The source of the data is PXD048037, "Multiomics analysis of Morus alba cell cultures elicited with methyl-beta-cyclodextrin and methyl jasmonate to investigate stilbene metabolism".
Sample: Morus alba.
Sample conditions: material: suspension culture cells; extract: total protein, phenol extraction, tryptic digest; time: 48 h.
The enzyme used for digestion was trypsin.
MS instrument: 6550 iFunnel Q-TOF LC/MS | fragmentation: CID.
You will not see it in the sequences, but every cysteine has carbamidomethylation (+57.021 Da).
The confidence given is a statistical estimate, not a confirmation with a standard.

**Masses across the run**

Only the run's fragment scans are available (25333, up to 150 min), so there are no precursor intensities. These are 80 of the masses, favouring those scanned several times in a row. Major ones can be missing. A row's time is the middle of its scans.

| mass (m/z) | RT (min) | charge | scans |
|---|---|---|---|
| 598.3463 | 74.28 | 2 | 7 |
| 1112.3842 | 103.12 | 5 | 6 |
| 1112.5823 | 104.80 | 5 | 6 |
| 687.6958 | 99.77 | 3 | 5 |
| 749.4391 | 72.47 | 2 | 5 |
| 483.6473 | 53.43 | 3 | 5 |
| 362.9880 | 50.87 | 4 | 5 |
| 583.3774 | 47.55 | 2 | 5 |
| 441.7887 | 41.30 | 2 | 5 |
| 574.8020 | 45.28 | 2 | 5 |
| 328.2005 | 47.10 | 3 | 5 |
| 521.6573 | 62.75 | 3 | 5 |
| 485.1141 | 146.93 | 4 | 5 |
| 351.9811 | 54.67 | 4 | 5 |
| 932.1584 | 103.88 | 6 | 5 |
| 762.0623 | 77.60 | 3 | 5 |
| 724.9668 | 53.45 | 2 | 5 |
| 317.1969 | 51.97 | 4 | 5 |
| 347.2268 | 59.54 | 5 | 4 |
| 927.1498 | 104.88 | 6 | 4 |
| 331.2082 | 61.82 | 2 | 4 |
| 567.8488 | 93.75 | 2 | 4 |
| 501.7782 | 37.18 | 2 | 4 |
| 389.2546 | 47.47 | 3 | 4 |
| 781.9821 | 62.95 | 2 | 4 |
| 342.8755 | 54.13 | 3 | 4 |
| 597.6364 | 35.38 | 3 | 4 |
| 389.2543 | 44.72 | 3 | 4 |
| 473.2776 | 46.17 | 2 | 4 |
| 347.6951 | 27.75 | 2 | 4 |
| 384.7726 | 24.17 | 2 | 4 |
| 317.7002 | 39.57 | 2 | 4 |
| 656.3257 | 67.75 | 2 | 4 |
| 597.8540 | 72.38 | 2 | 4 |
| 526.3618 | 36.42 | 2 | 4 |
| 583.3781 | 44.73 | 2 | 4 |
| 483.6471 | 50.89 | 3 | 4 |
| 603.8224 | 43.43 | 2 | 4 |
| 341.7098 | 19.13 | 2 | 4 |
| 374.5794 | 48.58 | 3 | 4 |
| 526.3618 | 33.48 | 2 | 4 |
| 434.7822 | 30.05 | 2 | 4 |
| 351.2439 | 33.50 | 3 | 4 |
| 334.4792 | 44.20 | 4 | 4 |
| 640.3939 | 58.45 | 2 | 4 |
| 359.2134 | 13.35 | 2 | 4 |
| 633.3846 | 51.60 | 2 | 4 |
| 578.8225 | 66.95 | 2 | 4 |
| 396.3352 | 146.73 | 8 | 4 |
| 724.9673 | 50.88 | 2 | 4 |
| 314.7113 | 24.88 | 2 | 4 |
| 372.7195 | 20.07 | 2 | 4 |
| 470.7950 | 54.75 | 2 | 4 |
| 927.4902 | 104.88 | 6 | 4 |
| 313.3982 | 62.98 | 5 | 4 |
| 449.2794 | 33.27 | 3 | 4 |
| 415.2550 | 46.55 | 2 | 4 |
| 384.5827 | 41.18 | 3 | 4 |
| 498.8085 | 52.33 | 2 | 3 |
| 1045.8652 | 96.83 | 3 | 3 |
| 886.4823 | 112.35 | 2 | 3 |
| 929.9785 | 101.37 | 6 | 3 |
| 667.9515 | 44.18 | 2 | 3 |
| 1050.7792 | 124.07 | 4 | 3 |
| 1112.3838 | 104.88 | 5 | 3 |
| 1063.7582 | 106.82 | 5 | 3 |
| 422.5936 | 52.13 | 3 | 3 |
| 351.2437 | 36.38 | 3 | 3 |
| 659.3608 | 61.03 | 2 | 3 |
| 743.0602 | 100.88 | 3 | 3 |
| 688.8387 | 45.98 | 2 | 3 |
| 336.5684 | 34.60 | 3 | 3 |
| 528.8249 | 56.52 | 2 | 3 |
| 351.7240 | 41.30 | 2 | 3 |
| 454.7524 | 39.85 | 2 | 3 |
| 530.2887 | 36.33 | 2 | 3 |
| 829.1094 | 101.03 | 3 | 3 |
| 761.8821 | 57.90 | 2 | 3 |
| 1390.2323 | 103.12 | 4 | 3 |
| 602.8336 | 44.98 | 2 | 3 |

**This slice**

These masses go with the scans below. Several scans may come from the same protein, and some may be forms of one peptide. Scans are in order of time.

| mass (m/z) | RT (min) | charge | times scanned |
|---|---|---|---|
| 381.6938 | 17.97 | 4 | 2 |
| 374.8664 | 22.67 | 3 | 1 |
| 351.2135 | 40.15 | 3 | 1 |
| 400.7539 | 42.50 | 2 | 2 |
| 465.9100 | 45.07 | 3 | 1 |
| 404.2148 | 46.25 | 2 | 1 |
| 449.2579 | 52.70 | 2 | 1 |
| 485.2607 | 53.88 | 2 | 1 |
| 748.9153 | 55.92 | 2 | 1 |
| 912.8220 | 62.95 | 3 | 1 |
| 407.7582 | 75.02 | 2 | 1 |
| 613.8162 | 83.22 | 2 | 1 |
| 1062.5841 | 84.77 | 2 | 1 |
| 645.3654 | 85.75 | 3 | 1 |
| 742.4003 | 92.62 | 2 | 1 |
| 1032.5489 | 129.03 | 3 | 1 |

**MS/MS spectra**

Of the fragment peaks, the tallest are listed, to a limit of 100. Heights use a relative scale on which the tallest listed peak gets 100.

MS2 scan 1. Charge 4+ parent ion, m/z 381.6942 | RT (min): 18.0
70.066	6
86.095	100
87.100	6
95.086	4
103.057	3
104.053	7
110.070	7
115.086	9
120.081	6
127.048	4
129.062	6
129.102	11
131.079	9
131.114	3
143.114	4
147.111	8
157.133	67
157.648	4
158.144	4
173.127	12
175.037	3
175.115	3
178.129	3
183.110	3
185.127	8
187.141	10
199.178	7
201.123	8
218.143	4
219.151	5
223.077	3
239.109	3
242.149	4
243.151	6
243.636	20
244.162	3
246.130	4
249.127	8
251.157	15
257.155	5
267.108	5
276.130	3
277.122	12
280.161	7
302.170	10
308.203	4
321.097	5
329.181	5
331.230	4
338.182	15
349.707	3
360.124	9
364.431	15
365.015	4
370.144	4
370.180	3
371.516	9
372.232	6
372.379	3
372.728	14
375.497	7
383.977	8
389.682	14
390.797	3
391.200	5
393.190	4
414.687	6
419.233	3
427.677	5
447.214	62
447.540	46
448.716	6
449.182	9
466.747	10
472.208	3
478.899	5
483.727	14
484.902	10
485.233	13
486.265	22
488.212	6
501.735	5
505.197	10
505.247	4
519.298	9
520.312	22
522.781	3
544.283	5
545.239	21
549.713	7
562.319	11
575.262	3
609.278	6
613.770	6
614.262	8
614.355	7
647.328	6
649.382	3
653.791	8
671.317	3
Fragment annotation: 147.11 (y1+ +K) | 647.33 (y5+) | 389.68 (y6++ +M) | 501.74 (y8++ +SH) | 545.24 (y9++ +S) | 613.77 (y10++ +H) | 447.21 (y11+++ +L) | 484.90 (y12+++ +L) | 185.13 (b2+ +AL) | 218.14 (b4++ +LH) | 393.19 (b10+++) | 653.79 (b11++ +E) | 129.10 (y1-H2O+) | 201.12 (y2-NH3+) | 329.18 (y3-H2O+) | 157.13 (a2+) | 338.18 (int. LHS) | 86.10 (immonium L/I) | 104.05 (immonium M) | 110.07 (immonium H) | 485.23 (y12+++ iso1)
Best candidate: ALLHSSHMYHEAK
Confidence: fairly confident, 90%
Source protein: Dihydrolipoyl dehydrogenase (L484_026150, W9R882, Morus notabilis)

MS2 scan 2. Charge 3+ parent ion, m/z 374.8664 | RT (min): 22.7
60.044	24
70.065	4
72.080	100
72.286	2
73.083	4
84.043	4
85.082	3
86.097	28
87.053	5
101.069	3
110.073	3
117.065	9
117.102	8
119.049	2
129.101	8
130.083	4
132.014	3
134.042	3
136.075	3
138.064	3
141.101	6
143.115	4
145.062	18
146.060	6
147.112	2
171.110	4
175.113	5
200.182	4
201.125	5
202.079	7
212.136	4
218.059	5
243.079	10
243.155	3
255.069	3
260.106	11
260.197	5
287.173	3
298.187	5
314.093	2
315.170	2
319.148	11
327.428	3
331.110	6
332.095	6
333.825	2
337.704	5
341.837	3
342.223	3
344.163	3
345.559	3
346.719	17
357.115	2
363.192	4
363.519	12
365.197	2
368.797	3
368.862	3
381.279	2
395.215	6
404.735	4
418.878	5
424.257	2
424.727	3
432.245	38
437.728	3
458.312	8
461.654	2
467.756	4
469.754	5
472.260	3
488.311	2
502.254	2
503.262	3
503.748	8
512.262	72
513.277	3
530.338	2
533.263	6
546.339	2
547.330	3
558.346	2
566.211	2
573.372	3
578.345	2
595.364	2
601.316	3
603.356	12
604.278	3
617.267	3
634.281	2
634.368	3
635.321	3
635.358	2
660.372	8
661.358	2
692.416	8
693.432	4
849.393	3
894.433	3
Fragment annotation: 458.31 (y4+) | 595.36 (y5+ +H) | 298.19 (y5++) | 692.42 (y6+ +P) | 346.72 (y6++) | 432.25 (y8++ +GN) | 512.26 (y9++ +C) | 260.11 (b2+ +VC) | 578.35 (y5-NH3+) | 395.22 (y7-NH3++) | 503.75 (y9-NH3++) | 368.86 (parent-H2O+++) | 218.06 (int. CG) | 70.07 (immonium P) | 72.08 (immonium V) | 86.10 (immonium L/I) | 110.07 (immonium H) | 73.08 (immonium V iso1)
Best candidate: VCGNPHGLIR
Confidence: fairly confident, 95%
Source protein: 40S ribosomal protein S29 (L484_027413, W9R6E6, Morus notabilis)

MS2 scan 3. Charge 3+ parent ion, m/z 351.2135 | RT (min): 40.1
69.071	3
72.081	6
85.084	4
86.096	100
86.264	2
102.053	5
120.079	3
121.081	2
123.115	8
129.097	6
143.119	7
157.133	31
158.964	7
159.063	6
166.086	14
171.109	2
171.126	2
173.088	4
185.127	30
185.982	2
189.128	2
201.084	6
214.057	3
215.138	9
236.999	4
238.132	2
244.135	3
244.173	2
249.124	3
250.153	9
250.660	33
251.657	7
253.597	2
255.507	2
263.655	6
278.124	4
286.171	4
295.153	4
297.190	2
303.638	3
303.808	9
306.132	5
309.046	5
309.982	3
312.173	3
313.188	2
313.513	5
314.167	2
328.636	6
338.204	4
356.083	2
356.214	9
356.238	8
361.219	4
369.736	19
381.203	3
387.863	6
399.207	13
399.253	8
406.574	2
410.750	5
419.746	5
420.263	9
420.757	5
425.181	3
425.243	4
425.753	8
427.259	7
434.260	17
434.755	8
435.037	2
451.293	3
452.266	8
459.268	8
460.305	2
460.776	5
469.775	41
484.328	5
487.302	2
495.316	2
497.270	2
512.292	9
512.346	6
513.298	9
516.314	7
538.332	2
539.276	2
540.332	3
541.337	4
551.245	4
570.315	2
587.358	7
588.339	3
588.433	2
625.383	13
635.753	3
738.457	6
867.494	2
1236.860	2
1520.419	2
Fragment annotation: 312.17 (y2+ +HR) | 399.21 (y3+ +S) | 512.29 (y4+ +I) | 625.38 (y5+ +L) | 313.19 (y5++) | 738.46 (y6+ +I) | 369.74 (y6++) | 867.49 (y7+ +E) | 434.26 (y7++) | 469.78 (y8++ +A) | 185.13 (b2+ +IA) | 314.17 (b3+ +E) | 427.26 (b4+ +I) | 540.33 (b5+ +L) | 295.15 (y2-NH3+) | 381.20 (y3-H2O+) | 361.22 (y6-NH3++) | 425.24 (y7-H2O++) | 460.78 (y8-H2O++) | 157.13 (a2+) | 286.17 (a3+) | 201.08 (int. AE) | 338.20 (int. EIL-H2O) | 356.21 (int. EIL) | 86.10 (immonium L/I) | 102.05 (immonium E)
Best candidate: IAEILISHR
Confidence: confident, 99%
Source protein: 26S proteasome non-ATPase regulatory subunit 10 (L484_004246, W9RCP0, Morus notabilis)

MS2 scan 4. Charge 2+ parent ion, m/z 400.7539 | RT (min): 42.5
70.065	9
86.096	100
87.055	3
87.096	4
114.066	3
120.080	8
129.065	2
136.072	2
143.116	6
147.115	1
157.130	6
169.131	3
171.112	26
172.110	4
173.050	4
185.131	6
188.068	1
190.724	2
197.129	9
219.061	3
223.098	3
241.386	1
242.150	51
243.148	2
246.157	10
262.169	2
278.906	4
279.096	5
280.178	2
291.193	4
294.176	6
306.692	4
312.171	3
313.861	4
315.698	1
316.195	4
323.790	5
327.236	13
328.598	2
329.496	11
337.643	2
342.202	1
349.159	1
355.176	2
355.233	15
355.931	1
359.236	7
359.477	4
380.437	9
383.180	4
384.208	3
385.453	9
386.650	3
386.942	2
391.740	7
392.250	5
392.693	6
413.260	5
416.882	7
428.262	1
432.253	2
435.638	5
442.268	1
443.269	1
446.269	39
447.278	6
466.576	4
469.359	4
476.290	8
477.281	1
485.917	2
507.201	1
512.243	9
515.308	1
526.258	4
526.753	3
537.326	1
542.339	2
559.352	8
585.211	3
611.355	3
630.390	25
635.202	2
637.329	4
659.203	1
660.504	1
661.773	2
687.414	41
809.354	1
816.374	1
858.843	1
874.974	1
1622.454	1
Fragment annotation: 246.16 (y2+ +AR) | 359.24 (y3+ +L) | 446.27 (y4+ +S) | 559.35 (y5+ +L) | 280.18 (y5++) | 630.39 (y6+ +A) | 315.70 (y6++) | 687.41 (y7+ +G) | 171.11 (b2+ +LG) | 242.15 (b3+ +A) | 355.23 (b4+ +L) | 442.27 (b5+ +S) | 428.26 (y4-H2O+) | 542.34 (y5-NH3+) | 306.69 (y6-H2O++) | 143.12 (a2+) | 327.24 (a4+) | 391.74 (parent-H2O++) | 129.07 (int. GA) | 86.10 (immonium L/I)
Best candidate: LGALSLAR
Confidence: confident, 99%
Source protein: DNA-damage-repair/toleration protein (L484_012628, W9SHL7, Morus notabilis)

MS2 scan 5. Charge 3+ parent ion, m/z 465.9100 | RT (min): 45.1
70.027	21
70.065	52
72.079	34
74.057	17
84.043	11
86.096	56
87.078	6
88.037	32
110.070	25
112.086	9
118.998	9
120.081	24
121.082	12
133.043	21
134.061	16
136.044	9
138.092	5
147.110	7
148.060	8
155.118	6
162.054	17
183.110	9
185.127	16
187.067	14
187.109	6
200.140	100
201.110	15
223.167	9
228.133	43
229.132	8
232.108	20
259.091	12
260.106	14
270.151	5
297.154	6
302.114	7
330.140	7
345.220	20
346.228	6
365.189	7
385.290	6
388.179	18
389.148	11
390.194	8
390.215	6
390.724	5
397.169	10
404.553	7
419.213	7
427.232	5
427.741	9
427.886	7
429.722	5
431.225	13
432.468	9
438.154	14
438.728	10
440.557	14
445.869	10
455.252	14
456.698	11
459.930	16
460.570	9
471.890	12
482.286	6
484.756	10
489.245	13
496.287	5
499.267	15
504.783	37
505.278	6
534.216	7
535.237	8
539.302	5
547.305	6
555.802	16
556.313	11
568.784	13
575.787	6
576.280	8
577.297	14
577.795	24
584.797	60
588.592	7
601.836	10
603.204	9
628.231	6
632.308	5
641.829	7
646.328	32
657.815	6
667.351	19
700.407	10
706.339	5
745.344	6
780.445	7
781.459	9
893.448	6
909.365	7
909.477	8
Fragment annotation: 345.22 (y3+ +GIR) | 482.29 (y4+ +H) | 667.35 (y6+ +GQ) | 780.45 (y7+ +L) | 390.72 (y7++) | 909.48 (y8+ +E) | 455.25 (y8++) | 504.78 (y9++ +V) | 584.80 (y10++ +C) | 228.13 (b2+ +NL) | 297.15 (y5-NH3++) | 575.79 (y10-H2O++) | 576.28 (y10-NH3++) | 200.14 (a2+) | 389.15 (int. CVE) | 72.08 (immonium V) | 84.04 (immonium E-H2O) | 86.10 (immonium L/I) | 110.07 (immonium H) | 112.09 (immonium R-NH3) | 133.04 (immonium C(cam))
Best candidate: NLCVELGQHGIR
Confidence: confident, 98%
Source protein: Momilactone A synthase (L484_018863, W9S0C3, Morus notabilis)

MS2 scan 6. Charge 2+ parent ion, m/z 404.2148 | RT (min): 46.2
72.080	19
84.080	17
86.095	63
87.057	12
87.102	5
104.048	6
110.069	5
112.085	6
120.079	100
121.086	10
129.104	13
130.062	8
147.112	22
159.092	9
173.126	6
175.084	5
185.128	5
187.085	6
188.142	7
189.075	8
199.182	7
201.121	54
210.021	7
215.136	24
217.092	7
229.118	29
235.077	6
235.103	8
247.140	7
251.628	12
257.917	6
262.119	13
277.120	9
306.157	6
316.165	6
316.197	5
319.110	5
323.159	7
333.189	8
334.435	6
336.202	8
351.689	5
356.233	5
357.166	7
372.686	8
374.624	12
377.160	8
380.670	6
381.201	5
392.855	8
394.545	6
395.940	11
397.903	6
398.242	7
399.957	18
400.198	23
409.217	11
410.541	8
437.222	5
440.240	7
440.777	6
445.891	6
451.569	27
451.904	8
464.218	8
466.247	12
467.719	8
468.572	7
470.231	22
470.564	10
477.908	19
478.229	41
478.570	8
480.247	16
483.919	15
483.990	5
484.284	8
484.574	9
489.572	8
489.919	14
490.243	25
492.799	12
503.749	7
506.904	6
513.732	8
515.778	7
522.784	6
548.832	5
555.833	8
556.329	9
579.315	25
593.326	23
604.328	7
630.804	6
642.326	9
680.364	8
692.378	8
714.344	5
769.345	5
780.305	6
Fragment annotation: no ion series assigned
Best candidate: not identified

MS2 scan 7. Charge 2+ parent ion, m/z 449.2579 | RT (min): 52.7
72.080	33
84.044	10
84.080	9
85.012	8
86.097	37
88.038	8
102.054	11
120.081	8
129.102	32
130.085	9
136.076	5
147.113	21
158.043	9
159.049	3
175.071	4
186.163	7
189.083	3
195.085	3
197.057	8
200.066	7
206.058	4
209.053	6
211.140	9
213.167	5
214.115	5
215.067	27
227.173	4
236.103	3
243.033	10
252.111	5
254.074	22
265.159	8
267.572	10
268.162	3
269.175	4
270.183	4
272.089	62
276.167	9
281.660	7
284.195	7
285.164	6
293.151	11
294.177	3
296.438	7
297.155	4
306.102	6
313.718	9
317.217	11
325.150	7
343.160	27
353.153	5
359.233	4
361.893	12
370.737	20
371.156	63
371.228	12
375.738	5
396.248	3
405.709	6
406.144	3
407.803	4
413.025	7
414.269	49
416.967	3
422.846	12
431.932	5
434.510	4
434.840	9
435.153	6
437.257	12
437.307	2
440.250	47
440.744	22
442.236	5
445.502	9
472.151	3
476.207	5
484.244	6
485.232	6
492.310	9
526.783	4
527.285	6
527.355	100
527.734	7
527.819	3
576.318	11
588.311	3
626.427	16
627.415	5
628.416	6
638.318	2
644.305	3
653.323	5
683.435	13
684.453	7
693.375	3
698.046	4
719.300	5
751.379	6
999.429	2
Fragment annotation: no ion series assigned
Best candidate: unknown

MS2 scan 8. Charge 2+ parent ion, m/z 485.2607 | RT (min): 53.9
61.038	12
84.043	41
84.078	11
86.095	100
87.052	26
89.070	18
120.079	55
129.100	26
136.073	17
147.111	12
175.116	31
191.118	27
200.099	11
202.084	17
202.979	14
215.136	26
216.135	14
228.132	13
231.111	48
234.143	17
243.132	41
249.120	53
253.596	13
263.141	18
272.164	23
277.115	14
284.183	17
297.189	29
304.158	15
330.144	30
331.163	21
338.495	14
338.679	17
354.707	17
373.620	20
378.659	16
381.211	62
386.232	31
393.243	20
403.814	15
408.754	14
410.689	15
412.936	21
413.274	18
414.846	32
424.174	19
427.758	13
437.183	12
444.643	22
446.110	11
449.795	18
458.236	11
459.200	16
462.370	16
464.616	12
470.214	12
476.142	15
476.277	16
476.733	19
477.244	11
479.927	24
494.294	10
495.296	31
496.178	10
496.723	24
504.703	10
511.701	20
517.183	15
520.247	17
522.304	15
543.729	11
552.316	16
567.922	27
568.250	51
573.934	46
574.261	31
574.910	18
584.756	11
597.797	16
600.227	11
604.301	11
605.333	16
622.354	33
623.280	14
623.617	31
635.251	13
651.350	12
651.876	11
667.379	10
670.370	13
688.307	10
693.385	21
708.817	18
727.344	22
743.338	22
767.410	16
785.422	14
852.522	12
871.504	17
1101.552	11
Fragment annotation: 147.11 (y1+ +K) | 234.14 (y2+ +S) | 381.21 (y3+ +F) | 494.29 (y4+ +L) | 622.35 (y5+ +Q) | 693.39 (y6+ +A) | 277.12 (b2+ +EF) | 129.10 (y1-H2O+) | 216.14 (y2-H2O+) | 476.28 (y4-H2O+) | 605.33 (y5-NH3+) | 338.68 (y6-NH3++) | 330.14 (b3-H2O+) | 249.12 (a2+) | 476.73 (parent-NH3++) | 84.04 (immonium E-H2O) | 86.10 (immonium L/I) | 120.08 (immonium F)
Best candidate: EFAQLFSK
Confidence: fairly confident, 90%
Source protein: HR-like lesion-inducer (L484_008133, W9SBZ9, Morus notabilis)

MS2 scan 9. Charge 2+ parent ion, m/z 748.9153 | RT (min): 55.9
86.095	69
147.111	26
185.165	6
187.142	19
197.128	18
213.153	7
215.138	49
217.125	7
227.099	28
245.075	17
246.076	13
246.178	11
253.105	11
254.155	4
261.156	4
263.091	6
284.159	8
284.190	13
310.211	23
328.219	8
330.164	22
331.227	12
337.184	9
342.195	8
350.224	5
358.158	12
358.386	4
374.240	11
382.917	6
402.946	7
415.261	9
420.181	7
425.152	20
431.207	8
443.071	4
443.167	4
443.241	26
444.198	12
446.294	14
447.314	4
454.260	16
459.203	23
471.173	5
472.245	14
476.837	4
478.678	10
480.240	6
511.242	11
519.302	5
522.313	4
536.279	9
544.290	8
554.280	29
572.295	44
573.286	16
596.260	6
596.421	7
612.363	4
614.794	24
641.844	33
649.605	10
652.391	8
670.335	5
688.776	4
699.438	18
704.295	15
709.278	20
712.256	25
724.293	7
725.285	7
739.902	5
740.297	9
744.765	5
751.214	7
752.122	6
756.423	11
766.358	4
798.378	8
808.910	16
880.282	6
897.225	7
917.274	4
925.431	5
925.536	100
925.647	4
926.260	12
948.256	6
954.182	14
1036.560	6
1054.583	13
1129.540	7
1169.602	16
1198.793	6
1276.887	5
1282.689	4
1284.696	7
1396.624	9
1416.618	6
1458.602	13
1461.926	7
Fragment annotation: 147.11 (y1+ +K) | 246.18 (y2+ +V) | 446.29 (y4+ +TV) | 699.44 (y7+ +PGV) | 350.22 (y7++) | 925.54 (y9+ +PE) | 1054.58 (y10+ +E) | 1169.60 (y11+ +D) | 1282.69 (y12+ +L) | 641.84 (y12++) | 215.14 (b2+ +LT) | 328.22 (b3+ +L) | 443.24 (b4+ +D) | 572.30 (b5+ +E) | 798.38 (b7+ +PE) | 454.26 (y9-H2O++) | 1036.56 (y10-H2O+) | 197.13 (b2-H2O+) | 310.21 (b3-H2O+) | 554.28 (b5-H2O+) | 187.14 (a2+) | 739.90 (parent-H2O++) | 227.10 (int. EP) | 245.08 (int. DE) | 330.16 (int. TLD) | 358.16 (int. LDE) | 459.20 (int. TLDE) | 471.17 (int. DEPE) | 480.24 (int. PEPGV) | 86.10 (immonium L/I)
Best candidate: LTLDEPEPGVTVVK
Confidence: confident, 99%
Source protein: Activator of 90 kDa heat shock protein ATPase-1-like protein (L484_028032, W9SFX3, Morus notabilis)

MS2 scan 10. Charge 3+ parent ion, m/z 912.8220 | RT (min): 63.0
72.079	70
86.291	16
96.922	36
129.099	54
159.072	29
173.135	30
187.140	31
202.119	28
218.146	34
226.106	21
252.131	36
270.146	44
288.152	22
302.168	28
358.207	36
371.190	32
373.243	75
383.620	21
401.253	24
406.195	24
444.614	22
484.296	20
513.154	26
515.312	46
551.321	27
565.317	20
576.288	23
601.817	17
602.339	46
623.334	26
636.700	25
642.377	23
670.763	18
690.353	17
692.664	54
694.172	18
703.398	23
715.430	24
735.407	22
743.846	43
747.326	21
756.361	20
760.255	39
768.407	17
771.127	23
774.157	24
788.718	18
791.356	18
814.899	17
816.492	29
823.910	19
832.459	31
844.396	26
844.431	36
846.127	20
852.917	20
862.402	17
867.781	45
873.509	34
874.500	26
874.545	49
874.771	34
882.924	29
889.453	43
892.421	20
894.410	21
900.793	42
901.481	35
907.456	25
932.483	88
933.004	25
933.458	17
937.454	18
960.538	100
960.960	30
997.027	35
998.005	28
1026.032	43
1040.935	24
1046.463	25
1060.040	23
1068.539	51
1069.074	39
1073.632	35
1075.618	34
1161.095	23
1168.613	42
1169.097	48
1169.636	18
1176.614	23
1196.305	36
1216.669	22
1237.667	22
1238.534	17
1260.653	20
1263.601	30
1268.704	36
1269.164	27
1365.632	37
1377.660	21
Fragment annotation: 218.15 (y2+ +AK) | 515.31 (y5+ +PSL) | 602.34 (y6+ +S) | 715.43 (y7+ +I) | 816.49 (y8+ +T) | 873.51 (y9+ +G) | 960.54 (y10+ +S) | 1073.63 (y11+ +L) | 1068.54 (y21++) | 1168.61 (y23++ +SL) | 288.15 (b3+ +VTS) | 601.82 (b12++) | 932.48 (b18++) | 1060.04 (y21-NH3++) | 270.15 (b3-H2O+) | 823.91 (b16-NH3++) | 302.17 (int. TSI) | 72.08 (immonium V)
Best candidate: VTSISLSGQSNKPNSYLSGTISPSLAK
Confidence: fairly confident, 90%
Source protein: DNA-damage-repair/toleration protein (L484_012628, W9SHL7, Morus notabilis)

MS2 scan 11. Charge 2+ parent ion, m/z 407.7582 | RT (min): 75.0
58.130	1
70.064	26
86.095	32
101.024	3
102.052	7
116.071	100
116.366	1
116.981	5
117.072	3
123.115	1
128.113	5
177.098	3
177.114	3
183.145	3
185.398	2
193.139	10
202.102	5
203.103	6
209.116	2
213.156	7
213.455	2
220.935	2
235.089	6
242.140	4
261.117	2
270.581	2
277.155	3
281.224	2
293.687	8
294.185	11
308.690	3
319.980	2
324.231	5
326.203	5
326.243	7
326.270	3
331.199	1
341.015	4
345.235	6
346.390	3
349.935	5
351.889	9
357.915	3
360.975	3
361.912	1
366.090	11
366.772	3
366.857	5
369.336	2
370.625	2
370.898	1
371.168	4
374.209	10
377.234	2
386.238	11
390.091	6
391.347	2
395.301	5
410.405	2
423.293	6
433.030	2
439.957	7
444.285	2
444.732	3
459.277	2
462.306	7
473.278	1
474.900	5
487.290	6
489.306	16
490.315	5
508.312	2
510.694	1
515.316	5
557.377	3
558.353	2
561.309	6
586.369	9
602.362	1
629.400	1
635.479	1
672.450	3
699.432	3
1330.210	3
Fragment annotation: 116.07 (y1+ +P) | 326.20 (y3+ +PI) | 602.36 (y5+ +IY) | 213.16 (b2+ +IV) | 326.24 (b3+ +I) | 489.31 (b4+ +Y) | 586.37 (b5+ +P) | 699.43 (b6+ +I) | 277.16 (int. IY) | 374.21 (int. IYP) | 473.28 (int. VIYP) | 487.29 (int. IYPI) | 70.06 (immonium P) | 86.10 (immonium L/I)
Best candidate: IVIYPIP
Confidence: fairly confident, 85%
Source protein: Quinone oxidoreductase-like protein (L484_020497, W9S0M4, Morus notabilis)

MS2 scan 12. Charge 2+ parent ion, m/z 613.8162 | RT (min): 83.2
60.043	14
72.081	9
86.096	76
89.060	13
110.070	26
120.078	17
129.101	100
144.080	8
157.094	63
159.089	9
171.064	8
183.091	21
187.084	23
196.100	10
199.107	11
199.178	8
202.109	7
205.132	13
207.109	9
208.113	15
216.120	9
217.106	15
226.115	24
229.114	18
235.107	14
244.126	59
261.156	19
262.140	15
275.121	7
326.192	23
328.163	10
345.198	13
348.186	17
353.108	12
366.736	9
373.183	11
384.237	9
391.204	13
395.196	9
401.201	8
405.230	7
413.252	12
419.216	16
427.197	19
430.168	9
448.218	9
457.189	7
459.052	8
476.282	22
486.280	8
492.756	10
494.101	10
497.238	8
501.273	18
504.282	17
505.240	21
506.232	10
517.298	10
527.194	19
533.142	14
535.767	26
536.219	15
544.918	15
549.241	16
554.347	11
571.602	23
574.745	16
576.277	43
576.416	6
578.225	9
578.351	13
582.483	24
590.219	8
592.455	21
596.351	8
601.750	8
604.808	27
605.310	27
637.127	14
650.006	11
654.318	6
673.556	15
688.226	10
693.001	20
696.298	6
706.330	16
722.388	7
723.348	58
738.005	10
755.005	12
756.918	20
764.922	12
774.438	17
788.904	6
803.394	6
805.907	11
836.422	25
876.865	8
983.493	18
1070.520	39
Fragment annotation: 262.14 (y2+ +DK) | 448.22 (y3+ +W) | 505.24 (y4+ +G) | 576.28 (y5+ +A) | 723.35 (y6+ +F) | 836.42 (y7+ +L) | 983.49 (y8+ +F) | 1070.52 (y9+ +S) | 535.77 (y9++) | 157.09 (b2+ +GV) | 244.13 (b3+ +S) | 391.20 (b4+ +F) | 504.28 (b5+ +L) | 722.39 (b7+ +FA) | 706.33 (y6-NH3+) | 226.12 (b3-H2O+) | 373.18 (b4-H2O+) | 486.28 (b5-H2O+) | 129.10 (a2+) | 476.28 (a5+) | 604.81 (parent-H2O++) | 605.31 (parent-NH3++) | 235.11 (int. SF) | 430.17 (int. AGWD) | 60.04 (immonium S) | 72.08 (immonium V) | 86.10 (immonium L/I) | 120.08 (immonium F) | 159.09 (immonium W)
Best candidate: GVSFLFAGWDK
Confidence: confident, 99%
Source protein: Proteasome subunit alpha type (L484_017207, W9R3I6, Morus notabilis)

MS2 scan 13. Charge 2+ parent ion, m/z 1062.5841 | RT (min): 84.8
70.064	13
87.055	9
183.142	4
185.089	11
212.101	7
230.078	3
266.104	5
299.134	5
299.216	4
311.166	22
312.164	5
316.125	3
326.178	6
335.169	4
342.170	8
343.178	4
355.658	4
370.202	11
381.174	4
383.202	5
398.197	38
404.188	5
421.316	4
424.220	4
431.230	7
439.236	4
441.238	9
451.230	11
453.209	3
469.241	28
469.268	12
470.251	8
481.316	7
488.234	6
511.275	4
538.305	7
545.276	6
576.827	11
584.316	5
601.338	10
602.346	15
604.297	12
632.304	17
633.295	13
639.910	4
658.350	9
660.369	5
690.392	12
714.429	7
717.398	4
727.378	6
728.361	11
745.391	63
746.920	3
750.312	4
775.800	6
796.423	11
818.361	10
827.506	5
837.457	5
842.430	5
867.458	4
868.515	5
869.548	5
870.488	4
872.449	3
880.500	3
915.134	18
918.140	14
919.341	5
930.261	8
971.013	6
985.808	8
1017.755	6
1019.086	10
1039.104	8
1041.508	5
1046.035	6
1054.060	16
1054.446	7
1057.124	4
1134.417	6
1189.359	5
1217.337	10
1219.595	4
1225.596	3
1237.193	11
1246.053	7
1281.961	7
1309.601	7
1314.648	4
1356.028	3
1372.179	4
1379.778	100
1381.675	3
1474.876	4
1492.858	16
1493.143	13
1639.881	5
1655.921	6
Fragment annotation: no ion series assigned
Best candidate: no reliable match

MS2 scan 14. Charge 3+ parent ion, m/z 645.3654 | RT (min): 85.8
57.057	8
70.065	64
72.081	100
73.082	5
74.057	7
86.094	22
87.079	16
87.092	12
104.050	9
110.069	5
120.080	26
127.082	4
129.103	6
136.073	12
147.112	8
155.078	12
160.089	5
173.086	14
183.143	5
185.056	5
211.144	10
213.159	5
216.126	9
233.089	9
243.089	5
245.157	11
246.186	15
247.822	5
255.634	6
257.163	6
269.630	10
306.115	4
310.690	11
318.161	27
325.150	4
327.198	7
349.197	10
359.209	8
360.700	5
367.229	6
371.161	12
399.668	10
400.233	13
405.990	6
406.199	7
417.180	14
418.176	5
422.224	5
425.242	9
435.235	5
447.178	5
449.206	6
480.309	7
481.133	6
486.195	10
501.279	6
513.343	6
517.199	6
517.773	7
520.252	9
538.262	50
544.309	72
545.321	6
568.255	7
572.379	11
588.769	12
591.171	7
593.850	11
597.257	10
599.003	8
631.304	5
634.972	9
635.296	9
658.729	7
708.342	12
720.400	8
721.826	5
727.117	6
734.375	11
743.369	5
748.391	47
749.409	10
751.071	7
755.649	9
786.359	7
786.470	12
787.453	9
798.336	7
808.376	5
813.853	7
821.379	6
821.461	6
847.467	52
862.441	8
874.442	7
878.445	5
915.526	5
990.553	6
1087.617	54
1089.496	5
Fragment annotation: 147.11 (y1+ +K) | 246.19 (y2+ +V) | 572.38 (y6+) | 786.47 (y8+ +DV) | 990.55 (y10+ +GF) | 1087.62 (y11+ +P) | 544.31 (y11++) | 593.85 (y12++ +V) | 538.26 (b5+) | 269.63 (b5++) | 318.16 (b6++ +P) | 748.39 (b7+ +I) | 847.47 (b8+ +V) | 501.28 (b10++ +PG) | 129.10 (y1-H2O+) | 915.53 (y9-H2O+) | 306.12 (b3-H2O+) | 520.25 (b5-H2O+) | 720.40 (a7+) | 211.14 (int. LP) | 213.16 (int. IV) | 417.18 (int. PGFD) | 70.07 (immonium P) | 72.08 (immonium V) | 86.09 (immonium L/I) | 110.07 (immonium H) | 120.08 (immonium F)
Best candidate: HADTLPIVPGFDVAGVVVK
Confidence: confident, 99%
Source protein: Quinone oxidoreductase-like protein (L484_020497, W9S0M4, Morus notabilis)

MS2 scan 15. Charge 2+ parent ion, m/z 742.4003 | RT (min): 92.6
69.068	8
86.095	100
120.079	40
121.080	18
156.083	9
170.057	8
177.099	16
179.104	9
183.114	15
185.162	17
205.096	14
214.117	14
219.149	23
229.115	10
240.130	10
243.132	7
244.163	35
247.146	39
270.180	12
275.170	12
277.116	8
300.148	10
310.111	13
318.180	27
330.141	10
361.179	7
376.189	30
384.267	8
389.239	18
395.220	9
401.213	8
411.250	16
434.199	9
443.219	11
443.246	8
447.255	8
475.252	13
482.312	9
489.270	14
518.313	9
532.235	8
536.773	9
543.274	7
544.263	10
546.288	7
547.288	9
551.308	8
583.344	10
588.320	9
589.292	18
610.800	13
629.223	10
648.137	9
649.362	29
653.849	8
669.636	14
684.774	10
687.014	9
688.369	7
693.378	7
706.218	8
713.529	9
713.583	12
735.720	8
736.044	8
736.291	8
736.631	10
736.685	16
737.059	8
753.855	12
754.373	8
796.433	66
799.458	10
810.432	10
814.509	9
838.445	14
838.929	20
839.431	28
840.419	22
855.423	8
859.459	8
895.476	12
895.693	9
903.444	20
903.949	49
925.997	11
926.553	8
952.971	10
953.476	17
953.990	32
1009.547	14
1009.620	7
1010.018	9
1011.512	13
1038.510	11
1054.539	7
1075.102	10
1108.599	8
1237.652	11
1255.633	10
Fragment annotation: 275.17 (y3+ +GAK) | 649.36 (y7+) | 796.43 (y8+ +F) | 1009.55 (y10+ +NV) | 1108.60 (y11+ +V) | 1237.65 (y12+ +E) | 247.15 (b2+ +VF) | 376.19 (b3+ +E) | 475.25 (b4+ +V) | 589.29 (b5+ +N) | 688.37 (b6+ +V) | 546.29 (y11-NH3++) | 219.15 (a2+) | 318.18 (int. GFL) | 86.10 (immonium L/I) | 120.08 (immonium F)
Best candidate: VFEVNVFGGFLGAK
Confidence: confident, 99%
Source protein: Momilactone A synthase (L484_018863, W9S0C3, Morus notabilis)

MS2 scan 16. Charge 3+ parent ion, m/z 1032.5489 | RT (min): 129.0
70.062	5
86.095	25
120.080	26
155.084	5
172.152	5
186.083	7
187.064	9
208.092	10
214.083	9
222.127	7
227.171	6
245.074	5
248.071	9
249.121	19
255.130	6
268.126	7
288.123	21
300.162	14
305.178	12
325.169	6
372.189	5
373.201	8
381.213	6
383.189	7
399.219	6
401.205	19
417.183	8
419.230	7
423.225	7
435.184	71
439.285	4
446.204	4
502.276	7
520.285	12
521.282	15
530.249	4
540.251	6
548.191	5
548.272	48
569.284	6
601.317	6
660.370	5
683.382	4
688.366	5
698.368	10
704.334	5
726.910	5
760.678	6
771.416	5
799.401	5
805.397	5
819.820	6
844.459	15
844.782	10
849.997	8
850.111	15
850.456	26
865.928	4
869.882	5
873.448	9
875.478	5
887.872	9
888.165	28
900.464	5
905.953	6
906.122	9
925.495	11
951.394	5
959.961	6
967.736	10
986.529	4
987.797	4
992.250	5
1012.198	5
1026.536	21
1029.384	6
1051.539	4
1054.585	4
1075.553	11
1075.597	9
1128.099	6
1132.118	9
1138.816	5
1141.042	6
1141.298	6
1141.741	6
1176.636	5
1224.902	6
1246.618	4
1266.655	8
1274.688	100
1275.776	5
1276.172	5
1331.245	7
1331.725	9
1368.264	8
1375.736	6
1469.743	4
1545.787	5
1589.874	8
Fragment annotation: 305.18 (y3+ +TGK) | 873.45 (y8+) | 986.53 (y9+ +L) | 1375.74 (y12+ +FLE) | 688.37 (y12++) | 1589.87 (y14+ +LT) | 1075.60 (y20++) | 1132.12 (y21++ +I) | 1274.69 (y24++ +PTS) | 1331.25 (y25++ +I) | 249.12 (b2+ +FT) | 435.18 (b4+ +GE) | 548.27 (b5+ +I) | 799.40 (y7-NH3+) | 417.18 (b4-H2O+) | 1026.54 (parent-H2O+++) | 401.21 (int. TGEI) | 419.23 (int. FLTG) | 70.06 (immonium P) | 86.10 (immonium L/I) | 120.08 (immonium F)
Best candidate: FTGEIPTSISTLASTLTFLELGHNFLTGK
Confidence: fairly confident, 90%
Source protein: DNA-damage-repair/toleration protein (L484_012628, W9SHL7, Morus notabilis)

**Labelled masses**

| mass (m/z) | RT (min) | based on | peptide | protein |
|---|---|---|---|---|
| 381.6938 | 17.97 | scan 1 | ALLHSSHMYHEAK | Dihydrolipoyl dehydrogenase (W9R882) |
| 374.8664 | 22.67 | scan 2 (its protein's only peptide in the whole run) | VCGNPHGLIR | 40S ribosomal protein S29 (W9R6E6) (rests on one peptide) |
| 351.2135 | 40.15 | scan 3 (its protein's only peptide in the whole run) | IAEILISHR | 26S proteasome non-ATPase regulatory subunit 10 (W9RCP0) (rests on one peptide) |
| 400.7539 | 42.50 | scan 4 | LGALSLAR | DNA-damage-repair/toleration protein (W9SHL7) |
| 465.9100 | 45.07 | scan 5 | NLCVELGQHGIR | Momilactone A synthase (W9S0C3) |
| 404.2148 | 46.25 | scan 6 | unknown | - |
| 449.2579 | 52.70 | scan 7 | unknown | - |
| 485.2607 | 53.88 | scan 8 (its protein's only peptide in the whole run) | EFAQLFSK | HR-like lesion-inducer (W9SBZ9) (rests on one peptide) |
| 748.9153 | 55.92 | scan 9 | LTLDEPEPGVTVVK | Activator of 90 kDa heat shock protein ATPase-1-like protein (W9SFX3) |
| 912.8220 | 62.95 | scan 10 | VTSISLSGQSNKPNSYLSGTISPSLAK | DNA-damage-repair/toleration protein (W9SHL7) |
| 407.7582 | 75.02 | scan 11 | IVIYPIP | Quinone oxidoreductase-like protein (W9S0M4) |
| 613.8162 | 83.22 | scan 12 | GVSFLFAGWDK | Proteasome subunit alpha type (W9R3I6) |
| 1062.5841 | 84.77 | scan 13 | unknown | - |
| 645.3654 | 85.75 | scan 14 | HADTLPIVPGFDVAGVVVK | Quinone oxidoreductase-like protein (W9S0M4) |
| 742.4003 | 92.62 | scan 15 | VFEVNVFGGFLGAK | Momilactone A synthase (W9S0C3) |
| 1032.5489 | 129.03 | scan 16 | FTGEIPTSISTLASTLTFLELGHNFLTGK | DNA-damage-repair/toleration protein (W9SHL7) |

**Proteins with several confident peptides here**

- Scans 4, 10 and 16: 3 peptides of DNA-damage-repair/toleration protein (L484_012628, W9SHL7, Morus notabilis). These scans cover residues 80-106, 159-166 and 241-269 of its 490 residues.
- Scans 5 and 15: 2 peptides of Momilactone A synthase (L484_018863, W9S0C3, Morus notabilis). These scans cover residues 159-172 and 217-228 of its 323 residues.
- Scans 11 and 14: 2 peptides of Quinone oxidoreductase-like protein (L484_020497, W9S0M4, Morus notabilis). These scans cover residues 70-88 and 317-323 of its 323 residues.